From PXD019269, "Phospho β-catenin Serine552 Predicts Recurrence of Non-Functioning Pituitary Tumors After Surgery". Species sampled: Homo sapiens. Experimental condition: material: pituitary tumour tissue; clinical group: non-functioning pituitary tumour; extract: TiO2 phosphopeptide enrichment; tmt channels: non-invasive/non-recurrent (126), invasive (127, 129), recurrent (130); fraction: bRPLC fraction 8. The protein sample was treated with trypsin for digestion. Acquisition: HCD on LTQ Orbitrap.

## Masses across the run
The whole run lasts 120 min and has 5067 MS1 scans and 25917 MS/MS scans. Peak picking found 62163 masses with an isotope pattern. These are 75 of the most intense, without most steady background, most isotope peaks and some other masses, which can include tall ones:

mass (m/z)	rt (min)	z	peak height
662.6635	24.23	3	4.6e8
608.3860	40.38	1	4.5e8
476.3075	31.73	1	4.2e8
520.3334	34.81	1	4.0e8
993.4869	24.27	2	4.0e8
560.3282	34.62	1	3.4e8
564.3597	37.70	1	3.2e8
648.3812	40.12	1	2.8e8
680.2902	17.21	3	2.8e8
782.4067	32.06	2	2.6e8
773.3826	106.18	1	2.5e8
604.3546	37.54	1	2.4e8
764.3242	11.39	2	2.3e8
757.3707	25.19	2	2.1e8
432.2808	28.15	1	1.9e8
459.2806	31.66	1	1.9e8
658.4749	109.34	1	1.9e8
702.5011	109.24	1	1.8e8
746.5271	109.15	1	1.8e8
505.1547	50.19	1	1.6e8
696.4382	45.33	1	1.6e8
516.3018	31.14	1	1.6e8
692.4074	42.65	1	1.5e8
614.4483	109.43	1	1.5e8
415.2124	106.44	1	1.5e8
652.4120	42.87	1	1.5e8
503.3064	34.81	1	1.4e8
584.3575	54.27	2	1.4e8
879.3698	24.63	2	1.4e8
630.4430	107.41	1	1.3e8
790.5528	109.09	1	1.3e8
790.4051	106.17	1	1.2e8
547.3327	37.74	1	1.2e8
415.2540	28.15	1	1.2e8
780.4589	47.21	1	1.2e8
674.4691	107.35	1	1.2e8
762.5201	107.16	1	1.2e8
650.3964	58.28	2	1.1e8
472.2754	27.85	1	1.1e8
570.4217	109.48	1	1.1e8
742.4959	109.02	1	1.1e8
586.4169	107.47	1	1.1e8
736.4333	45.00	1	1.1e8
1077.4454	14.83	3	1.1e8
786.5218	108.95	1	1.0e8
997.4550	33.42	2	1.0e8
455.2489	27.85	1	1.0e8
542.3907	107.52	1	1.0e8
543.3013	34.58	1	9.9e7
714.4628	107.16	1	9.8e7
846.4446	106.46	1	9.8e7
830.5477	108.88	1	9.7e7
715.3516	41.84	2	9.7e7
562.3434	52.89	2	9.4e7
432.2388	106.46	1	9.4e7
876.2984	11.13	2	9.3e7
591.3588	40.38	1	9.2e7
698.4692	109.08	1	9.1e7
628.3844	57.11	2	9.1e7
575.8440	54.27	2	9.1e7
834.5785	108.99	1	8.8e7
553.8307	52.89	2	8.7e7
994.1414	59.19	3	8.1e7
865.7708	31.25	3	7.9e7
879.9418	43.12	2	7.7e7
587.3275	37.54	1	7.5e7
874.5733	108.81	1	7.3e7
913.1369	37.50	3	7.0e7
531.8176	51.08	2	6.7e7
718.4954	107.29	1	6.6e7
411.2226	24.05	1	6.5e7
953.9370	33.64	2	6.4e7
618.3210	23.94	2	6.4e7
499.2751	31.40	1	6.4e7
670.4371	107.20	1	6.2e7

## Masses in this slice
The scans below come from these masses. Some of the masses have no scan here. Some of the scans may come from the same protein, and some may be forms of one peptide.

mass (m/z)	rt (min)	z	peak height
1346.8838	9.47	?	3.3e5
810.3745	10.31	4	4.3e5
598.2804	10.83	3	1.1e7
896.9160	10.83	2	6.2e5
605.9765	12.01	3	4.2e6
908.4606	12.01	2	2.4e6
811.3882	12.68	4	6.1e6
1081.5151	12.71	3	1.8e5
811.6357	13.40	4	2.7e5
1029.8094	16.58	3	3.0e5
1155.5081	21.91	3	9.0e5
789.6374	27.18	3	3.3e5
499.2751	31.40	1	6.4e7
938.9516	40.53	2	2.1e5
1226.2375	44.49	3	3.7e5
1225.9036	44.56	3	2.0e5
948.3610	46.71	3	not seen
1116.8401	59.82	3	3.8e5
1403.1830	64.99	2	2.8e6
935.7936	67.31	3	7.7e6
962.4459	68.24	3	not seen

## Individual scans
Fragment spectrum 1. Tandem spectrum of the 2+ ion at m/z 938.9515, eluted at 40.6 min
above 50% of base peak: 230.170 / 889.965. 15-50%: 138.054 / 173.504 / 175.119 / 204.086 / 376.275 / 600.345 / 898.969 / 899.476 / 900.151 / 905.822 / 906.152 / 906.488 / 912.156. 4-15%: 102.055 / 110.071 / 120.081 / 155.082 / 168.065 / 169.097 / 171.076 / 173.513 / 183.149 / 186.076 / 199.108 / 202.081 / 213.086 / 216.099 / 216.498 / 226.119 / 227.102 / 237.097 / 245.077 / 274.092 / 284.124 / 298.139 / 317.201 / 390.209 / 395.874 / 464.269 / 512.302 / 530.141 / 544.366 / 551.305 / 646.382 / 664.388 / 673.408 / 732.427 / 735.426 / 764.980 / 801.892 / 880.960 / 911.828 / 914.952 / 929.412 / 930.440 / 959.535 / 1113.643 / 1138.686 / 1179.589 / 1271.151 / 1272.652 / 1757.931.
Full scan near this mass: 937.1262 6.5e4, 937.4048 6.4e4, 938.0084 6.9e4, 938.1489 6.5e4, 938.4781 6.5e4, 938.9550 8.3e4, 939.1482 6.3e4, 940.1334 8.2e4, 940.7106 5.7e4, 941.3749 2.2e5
Candidates, best first: {"(tmt)-SFSLASSSNS(ph)PISQR": "about even", "(tmt)-SFSLAS(ph)SSNSPISQR": "less likely", "(tmt)-SFSLASS(ph)SNSPISQR": "less likely", "(tmt)-SFSLASSS(ph)NSPISQR": "less likely"}
Same sequence; the site is what is uncertain.
Protein: Oxysterol-binding protein-related protein 11 (OSBPL11, Q9BXB4)
Annotated peaks for the leading candidate: 175.12 y1, 390.21 y3, 600.35 y5, 317.20 b1, 464.27 b2, 551.31 b3, 664.39 b4, 735.43 b5, 1179.59 b10-H3PO4, 889.97 parent-H3PO4^2, 930.44 parent-NH3^2, 120.08 immonium F, 230.17 cleaved tag

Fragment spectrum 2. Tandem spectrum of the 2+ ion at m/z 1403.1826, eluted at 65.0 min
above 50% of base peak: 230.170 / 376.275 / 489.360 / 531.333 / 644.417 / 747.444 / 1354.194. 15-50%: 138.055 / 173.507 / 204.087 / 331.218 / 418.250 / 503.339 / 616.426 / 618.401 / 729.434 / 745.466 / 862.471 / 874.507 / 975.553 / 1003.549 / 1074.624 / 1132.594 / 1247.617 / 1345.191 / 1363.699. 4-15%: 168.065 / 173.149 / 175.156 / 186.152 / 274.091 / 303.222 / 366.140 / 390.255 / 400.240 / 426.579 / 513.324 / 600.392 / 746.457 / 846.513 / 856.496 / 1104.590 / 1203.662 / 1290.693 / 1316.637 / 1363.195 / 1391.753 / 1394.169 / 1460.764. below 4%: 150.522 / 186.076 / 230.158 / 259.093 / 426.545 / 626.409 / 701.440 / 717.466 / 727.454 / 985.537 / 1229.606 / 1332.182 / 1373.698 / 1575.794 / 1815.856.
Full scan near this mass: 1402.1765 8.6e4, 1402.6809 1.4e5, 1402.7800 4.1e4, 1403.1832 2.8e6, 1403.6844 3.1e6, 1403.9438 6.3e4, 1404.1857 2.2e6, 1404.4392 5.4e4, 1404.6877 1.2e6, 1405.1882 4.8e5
Candidates, best first: {"(tmt)-TSLITEEEDS(ph)TSEVLDEELK(tmt)": "almost certain"}
Protein: Soluble lamin-associated protein of 75 kDa (FAM169A, Q9Y6X4)
Annotated peaks: 376.28 y1, 489.36 y2, 618.40 y3, 747.44 y4, 862.47 y5, 975.55 y6, 1074.62 y7, 1203.66 y8, 1290.69 y9, 1391.75 y10, 331.22 b1, 418.25 b2, 531.33 b3, 644.42 b4, 745.47 b5, 874.51 b6, 1003.55 b7, 1132.59 b8, 1247.62 b9, 600.39 y3-H2O, 729.43 y4-H2O, 1460.76 y11-H3PO4, 1575.79 y12-H3PO4, 400.24 b2-H2O, 513.32 b3-H2O, 626.41 b4-H2O, 727.45 b5-H2O, 856.50 b6-H2O, 985.54 b7-H2O, 1229.61 b9-H2O, 1316.64 b10-H3PO4, 303.22 a1, 390.26 a2, 503.34 a3, 616.43 a4, 717.47 a5, 846.51 a6, 1104.59 a8, 1354.19 parent-H3PO4^2, 1394.17 parent-H2O^2, 259.09 internal EE, 230.17 cleaved tag

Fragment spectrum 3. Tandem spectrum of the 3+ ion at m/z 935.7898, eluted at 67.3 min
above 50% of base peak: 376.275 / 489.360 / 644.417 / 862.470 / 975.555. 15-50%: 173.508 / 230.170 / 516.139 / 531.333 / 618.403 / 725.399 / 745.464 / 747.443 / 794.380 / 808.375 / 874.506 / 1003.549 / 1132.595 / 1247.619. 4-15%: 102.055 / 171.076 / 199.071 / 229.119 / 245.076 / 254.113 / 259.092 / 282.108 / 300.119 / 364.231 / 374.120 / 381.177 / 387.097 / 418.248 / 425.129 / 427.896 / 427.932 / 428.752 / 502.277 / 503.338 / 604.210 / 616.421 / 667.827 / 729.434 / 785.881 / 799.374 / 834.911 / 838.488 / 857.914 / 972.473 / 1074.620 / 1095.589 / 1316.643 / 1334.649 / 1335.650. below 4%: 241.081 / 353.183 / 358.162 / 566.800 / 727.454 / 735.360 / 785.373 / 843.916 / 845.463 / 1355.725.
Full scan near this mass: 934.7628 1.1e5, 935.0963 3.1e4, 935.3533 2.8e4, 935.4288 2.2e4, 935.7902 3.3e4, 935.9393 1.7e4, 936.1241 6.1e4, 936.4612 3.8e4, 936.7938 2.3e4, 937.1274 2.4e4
The same neutral mass as scan 2, at another charge, but 2 min later. A modification may sit on another residue here, which would move the fragments between the two sites. The peaks in common include scan 2's b9, y1, y2, y3, y4, y5, y6 and y7.
Candidates, best first: {"(tmt)-TSLITEEEDSTS(ph)EVLDEELK(tmt)": "more likely than not", "(tmt)-TSLITEEEDST(ph)SEVLDEELK(tmt)": "less likely"}
Same sequence; the site is what is uncertain.
Protein: Soluble lamin-associated protein of 75 kDa (FAM169A, Q9Y6X4)
Annotated peaks for the leading candidate: 376.28 y1, 489.36 y2, 618.40 y3, 747.44 y4, 862.47 y5, 975.56 y6, 1074.62 y7, 418.25 b2, 531.33 b3, 644.42 b4, 745.46 b5, 874.51 b6, 1003.55 b7, 1132.60 b8, 1247.62 b9, 1334.65 b10, 729.43 y4-H2O, 727.45 b5-H2O, 1316.64 b10-H2O, 503.34 a3, 616.42 a4, 229.12 internal EV, 241.08 internal EE-H2O, 245.08 internal ED, 259.09 internal EE, 358.16 internal LDE, 374.12 internal EED, 102.06 immonium E, 230.17 cleaved tag, 1335.65 b10 isotope

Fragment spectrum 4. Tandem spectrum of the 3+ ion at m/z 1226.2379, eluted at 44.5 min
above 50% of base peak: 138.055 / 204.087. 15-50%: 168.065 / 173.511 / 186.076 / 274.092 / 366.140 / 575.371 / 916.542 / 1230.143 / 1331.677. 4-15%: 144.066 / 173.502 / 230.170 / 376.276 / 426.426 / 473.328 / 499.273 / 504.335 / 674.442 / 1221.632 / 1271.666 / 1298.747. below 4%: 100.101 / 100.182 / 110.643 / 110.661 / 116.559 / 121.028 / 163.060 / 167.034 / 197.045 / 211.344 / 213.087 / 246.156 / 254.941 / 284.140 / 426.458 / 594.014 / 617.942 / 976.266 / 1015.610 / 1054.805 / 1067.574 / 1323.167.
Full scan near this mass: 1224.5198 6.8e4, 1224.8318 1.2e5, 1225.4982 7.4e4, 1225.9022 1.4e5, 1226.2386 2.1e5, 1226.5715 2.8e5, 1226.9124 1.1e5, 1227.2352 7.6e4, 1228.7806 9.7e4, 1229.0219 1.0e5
Candidates, best first: {"(tmt)-GPDLSN(HexNAc2Hex5)C(cam)TSPWVNQVAQK(tmt) with an M+1 precursor": "highly likely"}
Protein: Adhesion G protein-coupled receptor L1 (ADGRL1, O94910)
Annotated peaks: 376.28 y1, 504.34 y2, 575.37 y3, 674.44 y4, 916.54 y6, 1015.61 y7, 1298.75 y9, 499.27 b3, 138.06 ox HexNAc fragment, 144.07 ox HexNAc fragment, 168.07 ox HexNAc-2H2O, 186.08 ox HexNAc-H2O, 204.09 ox HexNAc, 366.14 ox HexHexNAc, 1230.14 Y0^2, 1331.68 Y1^2, 213.09 internal PD, 284.14 internal PW, 230.17 cleaved tag

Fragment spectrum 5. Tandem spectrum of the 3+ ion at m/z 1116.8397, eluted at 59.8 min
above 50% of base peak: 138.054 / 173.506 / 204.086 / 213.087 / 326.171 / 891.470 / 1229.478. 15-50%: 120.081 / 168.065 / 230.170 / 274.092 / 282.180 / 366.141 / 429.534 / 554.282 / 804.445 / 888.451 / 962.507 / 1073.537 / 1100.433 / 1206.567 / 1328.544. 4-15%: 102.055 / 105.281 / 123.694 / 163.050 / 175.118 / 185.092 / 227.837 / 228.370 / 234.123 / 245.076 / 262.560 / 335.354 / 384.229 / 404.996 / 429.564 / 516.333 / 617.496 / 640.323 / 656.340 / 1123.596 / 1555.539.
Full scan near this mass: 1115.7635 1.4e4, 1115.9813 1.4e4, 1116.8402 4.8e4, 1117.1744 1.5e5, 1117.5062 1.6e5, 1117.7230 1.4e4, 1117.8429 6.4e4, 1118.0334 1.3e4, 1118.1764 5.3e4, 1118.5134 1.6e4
Candidates, best first: {"APLATGEDDDDEVPDLVENFDEASK(tmt)NEAN": "highly likely"}
Protein: Transcription factor BTF3 (BTF3, P20290)
Annotated peaks: 804.45 y5, 891.47 y6, 962.51 y7, 1206.57 y9, 282.18 b3, 640.32 b7, 1100.43 b11, 1229.48 b12, 1328.54 b13, 1073.54 y8-H2O, 326.17 internal EVP, 516.33 internal ASK(tmt), 554.28 internal PDLVE, 102.06 immonium E, 120.08 immonium F, 230.17 cleaved tag

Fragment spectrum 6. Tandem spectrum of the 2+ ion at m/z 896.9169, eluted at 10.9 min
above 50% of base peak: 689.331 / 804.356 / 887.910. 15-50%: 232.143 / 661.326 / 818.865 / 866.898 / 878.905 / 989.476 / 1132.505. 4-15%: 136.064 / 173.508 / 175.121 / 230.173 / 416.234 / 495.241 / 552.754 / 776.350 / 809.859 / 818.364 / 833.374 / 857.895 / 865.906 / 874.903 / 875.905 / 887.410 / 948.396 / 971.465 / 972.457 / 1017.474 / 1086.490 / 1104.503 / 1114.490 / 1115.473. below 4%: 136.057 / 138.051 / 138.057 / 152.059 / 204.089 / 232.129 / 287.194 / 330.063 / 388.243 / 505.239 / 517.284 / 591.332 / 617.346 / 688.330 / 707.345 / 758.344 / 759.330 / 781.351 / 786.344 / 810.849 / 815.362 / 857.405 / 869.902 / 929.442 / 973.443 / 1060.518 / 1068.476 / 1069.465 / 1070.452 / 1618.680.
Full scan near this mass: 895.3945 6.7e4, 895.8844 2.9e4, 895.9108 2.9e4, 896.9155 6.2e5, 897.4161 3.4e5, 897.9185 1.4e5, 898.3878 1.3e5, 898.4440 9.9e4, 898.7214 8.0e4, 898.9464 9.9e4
Candidates, best first: {"(tmt)-GETGDDGRDGVGSEGR": "almost certain"}
Protein: Collagen alpha-3(VI) chain (COL6A3, P12111)
Annotated peaks: 175.12 y1, 232.14 y2, 505.24 y5, 661.33 y7, 776.35 y8, 989.48 y10, 495.24 y10^2, 1104.50 y11, 552.75 y11^2, 287.19 b1, 416.23 b2, 517.28 b3, 689.33 b5, 804.36 b6, 1017.47 b8, 1132.51 b9, 781.35 b14^2, 809.86 b15^2, 758.34 y8-H2O, 759.33 y8-NH3, 971.47 y10-H2O, 972.46 y10-NH3, 1086.49 y11-H2O, 786.34 b6-H2O, 1114.49 b9-H2O, 1115.47 b9-NH3, 388.24 a2, 887.91 parent-H2O^2

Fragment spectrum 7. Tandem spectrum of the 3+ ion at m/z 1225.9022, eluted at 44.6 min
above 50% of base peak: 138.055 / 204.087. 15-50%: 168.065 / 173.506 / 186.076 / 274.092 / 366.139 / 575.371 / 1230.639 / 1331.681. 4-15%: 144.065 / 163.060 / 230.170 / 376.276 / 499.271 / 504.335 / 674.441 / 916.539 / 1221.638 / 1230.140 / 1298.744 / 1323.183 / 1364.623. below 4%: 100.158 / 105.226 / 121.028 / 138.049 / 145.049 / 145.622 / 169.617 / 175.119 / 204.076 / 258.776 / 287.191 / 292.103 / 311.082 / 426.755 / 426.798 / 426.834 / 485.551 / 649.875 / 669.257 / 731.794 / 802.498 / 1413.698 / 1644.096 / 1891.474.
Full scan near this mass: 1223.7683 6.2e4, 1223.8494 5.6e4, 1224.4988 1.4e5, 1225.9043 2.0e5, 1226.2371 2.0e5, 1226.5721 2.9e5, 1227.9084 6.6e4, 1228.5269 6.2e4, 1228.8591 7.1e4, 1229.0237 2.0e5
Candidates, best first: {"(tmt)-GPDLSNC(cam)TSPWVNQVAQK(tmt) plus an N-glycan near 1216 Da; its composition is open": "highly likely"}
Protein: Adhesion G protein-coupled receptor L1 (ADGRL1, O94910)
Annotated peaks: 376.28 y1, 504.34 y2, 575.37 y3, 674.44 y4, 802.50 y5, 916.54 y6, 1298.74 y9, 649.88 y9^2, 287.19 b1, 499.27 b3, 138.06 ox HexNAc fragment, 144.07 ox HexNAc fragment, 168.07 ox HexNAc-2H2O, 186.08 ox HexNAc-H2O, 204.09 ox HexNAc, 366.14 ox HexHexNAc, 1230.14 Y0^2, 1331.68 Y1^2, 230.17 cleaved tag, 1230.64 Y0^2 isotope

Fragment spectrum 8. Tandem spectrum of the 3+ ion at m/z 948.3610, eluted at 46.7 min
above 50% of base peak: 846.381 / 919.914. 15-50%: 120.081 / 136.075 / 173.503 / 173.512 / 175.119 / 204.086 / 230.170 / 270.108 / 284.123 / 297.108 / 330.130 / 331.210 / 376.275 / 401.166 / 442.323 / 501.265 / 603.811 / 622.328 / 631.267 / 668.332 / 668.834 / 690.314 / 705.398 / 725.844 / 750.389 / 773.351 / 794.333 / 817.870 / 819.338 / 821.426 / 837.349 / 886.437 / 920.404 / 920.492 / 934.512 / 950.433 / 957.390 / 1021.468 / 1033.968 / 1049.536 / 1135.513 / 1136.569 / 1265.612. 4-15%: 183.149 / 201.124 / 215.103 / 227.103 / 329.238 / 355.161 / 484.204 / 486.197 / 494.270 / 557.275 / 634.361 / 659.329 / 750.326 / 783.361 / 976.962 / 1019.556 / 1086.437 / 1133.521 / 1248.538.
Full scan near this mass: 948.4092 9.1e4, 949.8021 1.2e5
Candidates, best first: {"(tmt)-EM(ox)DESLANLS(ph)EDEYYS(ph)EEER": "almost certain"}
Protein: Lysine-specific histone demethylase 1A (KDM1A, O60341)
Annotated peaks: 175.12 y1, 837.35 b5, 950.43 b6, 1021.47 b7, 1135.51 b8, 631.27 y5-H3PO4, 794.33 y6-H3PO4, 957.39 y7-H3PO4, 1086.44 y8-H3PO4, 557.28 b3-CH4SO, 773.35 b5-CH4SO, 819.34 b5-H2O, 886.44 b6-CH4SO, 136.08 immonium Y, 230.17 cleaved tag

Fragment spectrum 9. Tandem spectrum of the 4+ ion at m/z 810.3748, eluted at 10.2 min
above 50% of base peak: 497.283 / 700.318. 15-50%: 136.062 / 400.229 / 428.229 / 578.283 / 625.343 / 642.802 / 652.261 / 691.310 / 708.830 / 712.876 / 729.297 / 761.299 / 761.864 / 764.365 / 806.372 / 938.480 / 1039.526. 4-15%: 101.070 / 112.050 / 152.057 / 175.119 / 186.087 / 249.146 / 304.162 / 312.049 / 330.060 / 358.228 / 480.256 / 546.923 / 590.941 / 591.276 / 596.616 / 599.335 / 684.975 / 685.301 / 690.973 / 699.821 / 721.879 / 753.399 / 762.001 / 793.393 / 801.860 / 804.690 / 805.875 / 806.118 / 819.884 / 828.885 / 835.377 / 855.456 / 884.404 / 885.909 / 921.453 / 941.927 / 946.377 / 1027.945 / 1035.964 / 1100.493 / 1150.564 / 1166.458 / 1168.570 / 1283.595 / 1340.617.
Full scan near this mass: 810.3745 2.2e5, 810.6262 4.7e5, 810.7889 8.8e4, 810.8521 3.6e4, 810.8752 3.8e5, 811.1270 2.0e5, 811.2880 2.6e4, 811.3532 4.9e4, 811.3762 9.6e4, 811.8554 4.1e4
Candidates, best first: {"QPREDGNEEDK(tmt)ENQGDETQGQQPPQR": "almost certain"}
Protein: Y-box-binding protein 1 (YBX1, P67809)
Annotated peaks: 175.12 y1, 400.23 y3, 497.28 y4, 249.15 y4^2, 625.34 y5, 753.40 y6, 938.48 y8, 1039.53 y9, 1168.57 y10, 1283.60 y11, 1340.62 y12, 764.37 b11^2, 828.89 b12^2, 885.91 b13^2, 590.94 b13^3, 1035.96 b16^2, 690.97 b16^3, 480.26 y4-NH3, 793.39 y7-NH3, 921.45 y8-NH3, 1150.56 y10-H2O, 819.88 b12-H2O^2, 101.07 a1, 805.88 parent-H2O^4, 806.12 parent-NH3^4, 186.09 internal QG, 591.28 b13^3 isotope, 691.31 b16^3 isotope, 806.37 parent-NH3^4 isotope

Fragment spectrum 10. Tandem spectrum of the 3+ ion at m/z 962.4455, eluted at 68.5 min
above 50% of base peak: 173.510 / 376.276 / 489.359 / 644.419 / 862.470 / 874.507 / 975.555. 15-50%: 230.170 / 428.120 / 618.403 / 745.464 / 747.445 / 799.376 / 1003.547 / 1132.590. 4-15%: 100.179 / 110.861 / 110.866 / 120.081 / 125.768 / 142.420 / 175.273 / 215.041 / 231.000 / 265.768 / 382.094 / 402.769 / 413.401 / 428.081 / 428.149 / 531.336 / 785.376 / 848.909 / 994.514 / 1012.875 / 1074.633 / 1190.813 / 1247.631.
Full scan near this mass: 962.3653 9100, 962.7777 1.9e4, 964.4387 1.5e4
Candidates, best first: {"(tmt)-TSLITEEEDS(ph)TS(ph)EVLDEELK(tmt)": "about even", "(tmt)-TSLITEEEDST(ph)S(ph)EVLDEELK(tmt)": "less likely", "(tmt)-TSLITEEEDS(ph)T(ph)SEVLDEELK(tmt)": "less likely"}
Same sequence; the site is what is uncertain.
Protein: Soluble lamin-associated protein of 75 kDa (FAM169A, Q9Y6X4)
Annotated peaks for the leading candidate: 376.28 y1, 489.36 y2, 618.40 y3, 747.45 y4, 862.47 y5, 975.56 y6, 1074.63 y7, 531.34 b3, 644.42 b4, 745.46 b5, 874.51 b6, 1003.55 b7, 1132.59 b8, 1247.63 b9, 230.17 cleaved tag

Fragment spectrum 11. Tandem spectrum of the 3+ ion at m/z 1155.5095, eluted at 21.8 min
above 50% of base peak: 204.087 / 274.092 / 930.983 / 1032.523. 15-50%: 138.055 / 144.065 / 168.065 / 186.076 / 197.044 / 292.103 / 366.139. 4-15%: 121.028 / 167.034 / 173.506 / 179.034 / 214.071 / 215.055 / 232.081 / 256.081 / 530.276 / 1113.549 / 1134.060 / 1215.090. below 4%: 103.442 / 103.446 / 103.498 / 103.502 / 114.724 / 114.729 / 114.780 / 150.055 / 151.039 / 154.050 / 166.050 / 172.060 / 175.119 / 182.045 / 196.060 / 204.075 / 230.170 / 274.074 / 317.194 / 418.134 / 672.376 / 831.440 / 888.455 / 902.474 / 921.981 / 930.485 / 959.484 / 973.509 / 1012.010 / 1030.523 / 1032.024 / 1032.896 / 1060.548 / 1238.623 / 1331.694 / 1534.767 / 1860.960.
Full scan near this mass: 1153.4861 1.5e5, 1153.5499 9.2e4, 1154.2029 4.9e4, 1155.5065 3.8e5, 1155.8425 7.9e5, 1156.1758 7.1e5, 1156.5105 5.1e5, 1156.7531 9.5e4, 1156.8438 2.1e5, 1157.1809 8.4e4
Candidates, best first: {"(tmt)-GQDSTIAASEQQVAAR + O-linked sugar of composition HexNAc2Hex2NeuAc3 (+1603.551 Da) (site open)": "highly likely"}
Protein: Versican core protein (VCAN, P13611)
Annotated peaks: 175.12 y1, 317.19 y3, 672.38 y6, 888.46 y8, 959.48 y9, 1030.52 y10, 1331.69 y13, 530.28 b3, 831.44 b6, 902.47 b7, 973.51 b8, 1060.55 b9, 138.06 ox HexNAc fragment, 144.07 ox HexNAc fragment, 168.07 ox HexNAc-2H2O, 186.08 ox HexNAc-H2O, 204.09 ox HexNAc, 274.09 ox NeuAc-H2O, 292.10 ox NeuAc, 366.14 ox HexHexNAc, 930.98 Y0^2, 1032.52 Y1^2, 1860.96 Y0, 230.17 cleaved tag

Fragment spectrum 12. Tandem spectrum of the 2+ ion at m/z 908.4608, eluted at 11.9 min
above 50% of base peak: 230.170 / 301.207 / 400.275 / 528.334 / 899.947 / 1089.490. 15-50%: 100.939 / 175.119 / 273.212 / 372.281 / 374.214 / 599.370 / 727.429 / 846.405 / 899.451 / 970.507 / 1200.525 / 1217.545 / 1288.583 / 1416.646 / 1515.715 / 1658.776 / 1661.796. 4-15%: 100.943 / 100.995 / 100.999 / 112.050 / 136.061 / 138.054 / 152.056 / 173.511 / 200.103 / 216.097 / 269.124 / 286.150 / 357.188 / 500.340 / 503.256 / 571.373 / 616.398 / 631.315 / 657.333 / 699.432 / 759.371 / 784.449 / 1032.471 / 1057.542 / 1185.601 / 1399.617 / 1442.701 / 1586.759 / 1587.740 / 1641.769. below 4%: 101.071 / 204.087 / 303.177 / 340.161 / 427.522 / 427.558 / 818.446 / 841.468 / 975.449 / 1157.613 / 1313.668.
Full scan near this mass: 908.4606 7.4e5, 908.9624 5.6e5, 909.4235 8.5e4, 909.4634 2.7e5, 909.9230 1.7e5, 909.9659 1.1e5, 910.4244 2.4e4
Candidates, best first: {"(tmt)-AVQAQGGESQQEAQR": "almost certain"}
Protein: Nuclear mitotic apparatus protein 1 (NUMA1, Q14980)
Annotated peaks: 175.12 y1, 303.18 y2, 374.21 y3, 503.26 y4, 631.32 y5, 759.37 y6, 846.41 y7, 975.45 y8, 1032.47 y9, 1089.49 y10, 1217.55 y11, 1288.58 y12, 1416.65 y13, 1515.72 y14, 301.21 b1, 400.28 b2, 528.33 b3, 599.37 b4, 727.43 b5, 784.45 b6, 841.47 b7, 970.51 b8, 1057.54 b9, 1185.60 b10, 1313.67 b11, 1442.70 b12, 286.15 y2-NH3, 357.19 y3-NH3, 1200.53 y11-NH3, 1399.62 y13-NH3, 273.21 a1, 372.28 a2, 500.34 a3, 571.37 a4, 699.43 a5, 1157.61 a10, 899.45 parent-H2O^2, 899.95 parent-NH3^2, 200.10 internal QA, 216.10 internal SQ, 101.07 immonium Q, 230.17 cleaved tag

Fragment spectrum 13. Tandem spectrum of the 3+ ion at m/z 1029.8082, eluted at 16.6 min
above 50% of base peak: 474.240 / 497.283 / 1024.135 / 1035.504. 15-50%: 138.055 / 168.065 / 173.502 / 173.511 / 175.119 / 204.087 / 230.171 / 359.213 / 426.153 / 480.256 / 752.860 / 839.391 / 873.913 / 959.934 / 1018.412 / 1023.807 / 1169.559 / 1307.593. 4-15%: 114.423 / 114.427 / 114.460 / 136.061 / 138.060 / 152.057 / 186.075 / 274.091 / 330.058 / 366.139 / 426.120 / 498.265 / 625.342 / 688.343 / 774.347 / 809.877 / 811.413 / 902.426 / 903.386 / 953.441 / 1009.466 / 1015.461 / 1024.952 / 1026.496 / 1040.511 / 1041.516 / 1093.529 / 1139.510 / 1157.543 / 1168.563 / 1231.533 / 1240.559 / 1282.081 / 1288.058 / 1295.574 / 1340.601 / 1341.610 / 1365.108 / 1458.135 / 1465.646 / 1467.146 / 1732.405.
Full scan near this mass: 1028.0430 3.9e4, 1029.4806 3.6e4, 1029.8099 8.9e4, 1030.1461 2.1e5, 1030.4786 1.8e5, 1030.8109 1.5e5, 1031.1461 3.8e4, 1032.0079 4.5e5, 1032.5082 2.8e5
Relative to scan 9, the neutral mass is about 151.07 Da lighter. The peaks in common include scan 9's y1, y4 and y5.
Candidates, best first: {"(tmt)-EDGNEEDK(tmt)ENQGDETQGQ(deam)QPPQR": "more likely than not", "(tmt)-EDGNEEDK(tmt)ENQGDETQ(deam)GQQPPQR": "less likely", "(tmt)-EDGNEEDK(tmt)ENQGDETQGQQ(deam)PPQR": "less likely"}
Same sequence; the site is what is uncertain.
Protein: Y-box-binding protein 1 (YBX1, P67809)
Annotated peaks for the leading candidate: 175.12 y1, 497.28 y4, 625.34 y5, 811.41 y7, 1040.51 y9, 1169.56 y10, 1341.61 y12, 1035.50 y16^2, 1157.54 y18^2, 1307.59 y21^2, 1365.11 y22^2, 359.21 b1, 474.24 b2, 774.35 b5, 903.39 b6, 1018.41 b7, 688.34 b8^2, 752.86 b9^2, 809.88 b10^2, 873.91 b11^2, 902.43 b12^2, 959.93 b13^2, 480.26 y4-NH3, 1026.50 y16-H2O^2, 1015.46 b14-H2O^2, 1023.81 parent-H2O^3, 1024.14 parent-NH3^3, 230.17 cleaved tag, 1041.52 y9 isotope

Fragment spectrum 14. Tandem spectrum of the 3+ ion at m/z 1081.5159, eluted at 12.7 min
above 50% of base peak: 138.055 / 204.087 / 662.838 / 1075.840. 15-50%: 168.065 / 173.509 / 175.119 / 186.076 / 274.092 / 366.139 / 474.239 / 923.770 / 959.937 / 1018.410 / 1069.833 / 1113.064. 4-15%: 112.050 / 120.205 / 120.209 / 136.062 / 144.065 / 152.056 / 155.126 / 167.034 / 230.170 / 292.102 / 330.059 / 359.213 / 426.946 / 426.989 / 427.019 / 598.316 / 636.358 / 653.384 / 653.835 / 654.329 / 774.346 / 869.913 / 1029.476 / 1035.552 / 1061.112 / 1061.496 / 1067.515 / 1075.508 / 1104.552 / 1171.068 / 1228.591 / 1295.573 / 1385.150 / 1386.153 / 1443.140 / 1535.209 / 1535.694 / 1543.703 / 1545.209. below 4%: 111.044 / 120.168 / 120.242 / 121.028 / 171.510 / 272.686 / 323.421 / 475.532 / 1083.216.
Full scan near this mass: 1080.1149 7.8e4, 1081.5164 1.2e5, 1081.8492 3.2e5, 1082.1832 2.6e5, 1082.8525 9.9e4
Candidates, best first: {"(tmt)-EDGNEEDK(tmt)ENQGDETQGQQPPQRR": "highly likely"}
Protein: Y-box-binding protein 1 (YBX1, P67809)
Annotated peaks: 175.12 y1, 653.38 y5, 598.32 y10^2, 662.84 y11^2, 869.91 y15^2, 1113.06 y17^2, 1385.15 y22^2, 923.77 y22^3, 359.21 b1, 474.24 b2, 774.35 b5, 1018.41 b7, 959.94 b13^2, 1295.57 b19^2, 636.36 y5-NH3, 653.84 y11-H2O^2, 654.33 y11-NH3^2, 1104.55 y17-NH3^2, 1075.51 parent-H2O^3, 1075.84 parent-NH3^3, 230.17 cleaved tag

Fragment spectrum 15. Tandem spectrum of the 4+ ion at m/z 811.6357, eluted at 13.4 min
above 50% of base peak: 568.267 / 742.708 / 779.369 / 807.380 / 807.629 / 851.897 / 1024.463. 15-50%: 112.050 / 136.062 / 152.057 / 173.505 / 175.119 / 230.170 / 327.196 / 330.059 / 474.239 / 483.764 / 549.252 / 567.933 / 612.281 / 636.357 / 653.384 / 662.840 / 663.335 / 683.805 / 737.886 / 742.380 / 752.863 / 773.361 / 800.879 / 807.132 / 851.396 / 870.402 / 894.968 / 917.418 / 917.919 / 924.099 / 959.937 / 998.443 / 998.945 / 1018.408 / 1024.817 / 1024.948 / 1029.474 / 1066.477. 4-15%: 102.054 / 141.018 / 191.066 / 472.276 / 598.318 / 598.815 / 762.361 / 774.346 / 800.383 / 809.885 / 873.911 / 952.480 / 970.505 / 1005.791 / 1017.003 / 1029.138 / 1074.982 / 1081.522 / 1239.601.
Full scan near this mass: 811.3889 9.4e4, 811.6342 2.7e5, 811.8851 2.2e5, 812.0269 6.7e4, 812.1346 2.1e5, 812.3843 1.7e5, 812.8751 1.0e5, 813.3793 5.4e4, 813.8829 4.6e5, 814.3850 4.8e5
Candidates, best first: {"(tmt)-EDGNEEDK(tmt)ENQGDETQGQQPPQRR with an M+1 precursor": "about even", "(tmt)-EDGNEEDK(tmt)ENQGDETQ(deam)GQQPPQRR": "less likely"}
The extra dalton could be deamidation or an isotope peak.
Protein: Y-box-binding protein 1 (YBX1, P67809), if the peptide is right
Annotated peaks for the leading candidate: 175.12 y1, 653.38 y5, 327.20 y5^2, 483.76 y8^2, 598.32 y10^2, 662.84 y11^2, 742.38 y17^3, 474.24 b2, 774.35 b5, 1018.41 b7, 752.86 b9^2, 809.89 b10^2, 873.91 b11^2, 959.94 b13^2, 1024.46 b14^2, 1074.98 b15^2, 636.36 y5-NH3, 800.88 b10-H2O^2, 1066.48 b15-NH3^2, 807.13 parent-NH3^4, 1081.52 parent^3, 102.05 immonium E, 230.17 cleaved tag, 598.82 y10^2 isotope, 742.71 y17^3 isotope, 807.38 parent-NH3^4 isotope, 807.63 parent-NH3^4 2nd isotope

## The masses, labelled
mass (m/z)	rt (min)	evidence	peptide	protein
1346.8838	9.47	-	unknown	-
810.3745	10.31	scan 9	QPREDGNEEDK(tmt)ENQGDETQGQQPPQR	YBX1
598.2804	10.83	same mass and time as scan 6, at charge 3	(tmt)-GETGDDGRDGVGSEGR	COL6A3
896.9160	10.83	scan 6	(tmt)-GETGDDGRDGVGSEGR	COL6A3
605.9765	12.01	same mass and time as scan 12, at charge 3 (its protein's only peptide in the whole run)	(tmt)-AVQAQGGESQQEAQR	NUMA1 (rests on one peptide)
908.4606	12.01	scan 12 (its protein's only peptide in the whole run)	(tmt)-AVQAQGGESQQEAQR	NUMA1 (rests on one peptide)
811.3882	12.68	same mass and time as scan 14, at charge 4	(tmt)-EDGNEEDK(tmt)ENQGDETQGQQPPQRR	YBX1
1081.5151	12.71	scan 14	(tmt)-EDGNEEDK(tmt)ENQGDETQGQQPPQRR	YBX1
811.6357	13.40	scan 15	(tmt)-EDGNEEDK(tmt)ENQGDETQGQQPPQRR with an M+1 precursor (uncertain)	YBX1, if the peptide is right
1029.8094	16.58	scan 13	(tmt)-EDGNEEDK(tmt)ENQGDETQGQ(deam)QPPQR (site uncertain)	YBX1
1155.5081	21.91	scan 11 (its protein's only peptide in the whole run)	(tmt)-GQDSTIAASEQQVAAR + O-linked sugar of composition HexNAc2Hex2NeuAc3 (+1603.551 Da) (site open)	VCAN (rests on one peptide)
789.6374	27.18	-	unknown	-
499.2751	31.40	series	likely a PEG-type polymer or detergent, in a series 44.026 Da apart in neutral mass	-
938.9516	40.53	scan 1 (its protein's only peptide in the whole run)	(tmt)-SFSLASSSNS(ph)PISQR (site uncertain)	OSBPL11 (rests on one peptide)
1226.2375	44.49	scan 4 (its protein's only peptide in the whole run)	(tmt)-GPDLSN(HexNAc2Hex5)C(cam)TSPWVNQVAQK(tmt) with an M+1 precursor	ADGRL1 (rests on one peptide)
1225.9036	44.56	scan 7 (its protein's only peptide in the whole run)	(tmt)-GPDLSNC(cam)TSPWVNQVAQK(tmt) with an N-glycan of about 1216 Da, composition not settled	ADGRL1 (rests on one peptide)
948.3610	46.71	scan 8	(tmt)-EM(ox)DESLANLS(ph)EDEYYS(ph)EEER	KDM1A
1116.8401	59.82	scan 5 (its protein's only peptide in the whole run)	APLATGEDDDDEVPDLVENFDEASK(tmt)NEAN	BTF3 (rests on one peptide)
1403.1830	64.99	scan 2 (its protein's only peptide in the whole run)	(tmt)-TSLITEEEDS(ph)TSEVLDEELK(tmt)	FAM169A (rests on one peptide)
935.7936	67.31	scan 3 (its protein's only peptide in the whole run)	(tmt)-TSLITEEEDSTS(ph)EVLDEELK(tmt) (site uncertain)	FAM169A (rests on one peptide)
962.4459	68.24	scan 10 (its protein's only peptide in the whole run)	(tmt)-TSLITEEEDS(ph)TS(ph)EVLDEELK(tmt) (site uncertain)	FAM169A (rests on one peptide)

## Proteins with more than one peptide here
- Scans 9, 13 and 14: 3 peptides of Y-box-binding protein 1 (YBX1, P67809). These scans cover residues 254-280 of its 324 residues. Scan 15 may belong here too.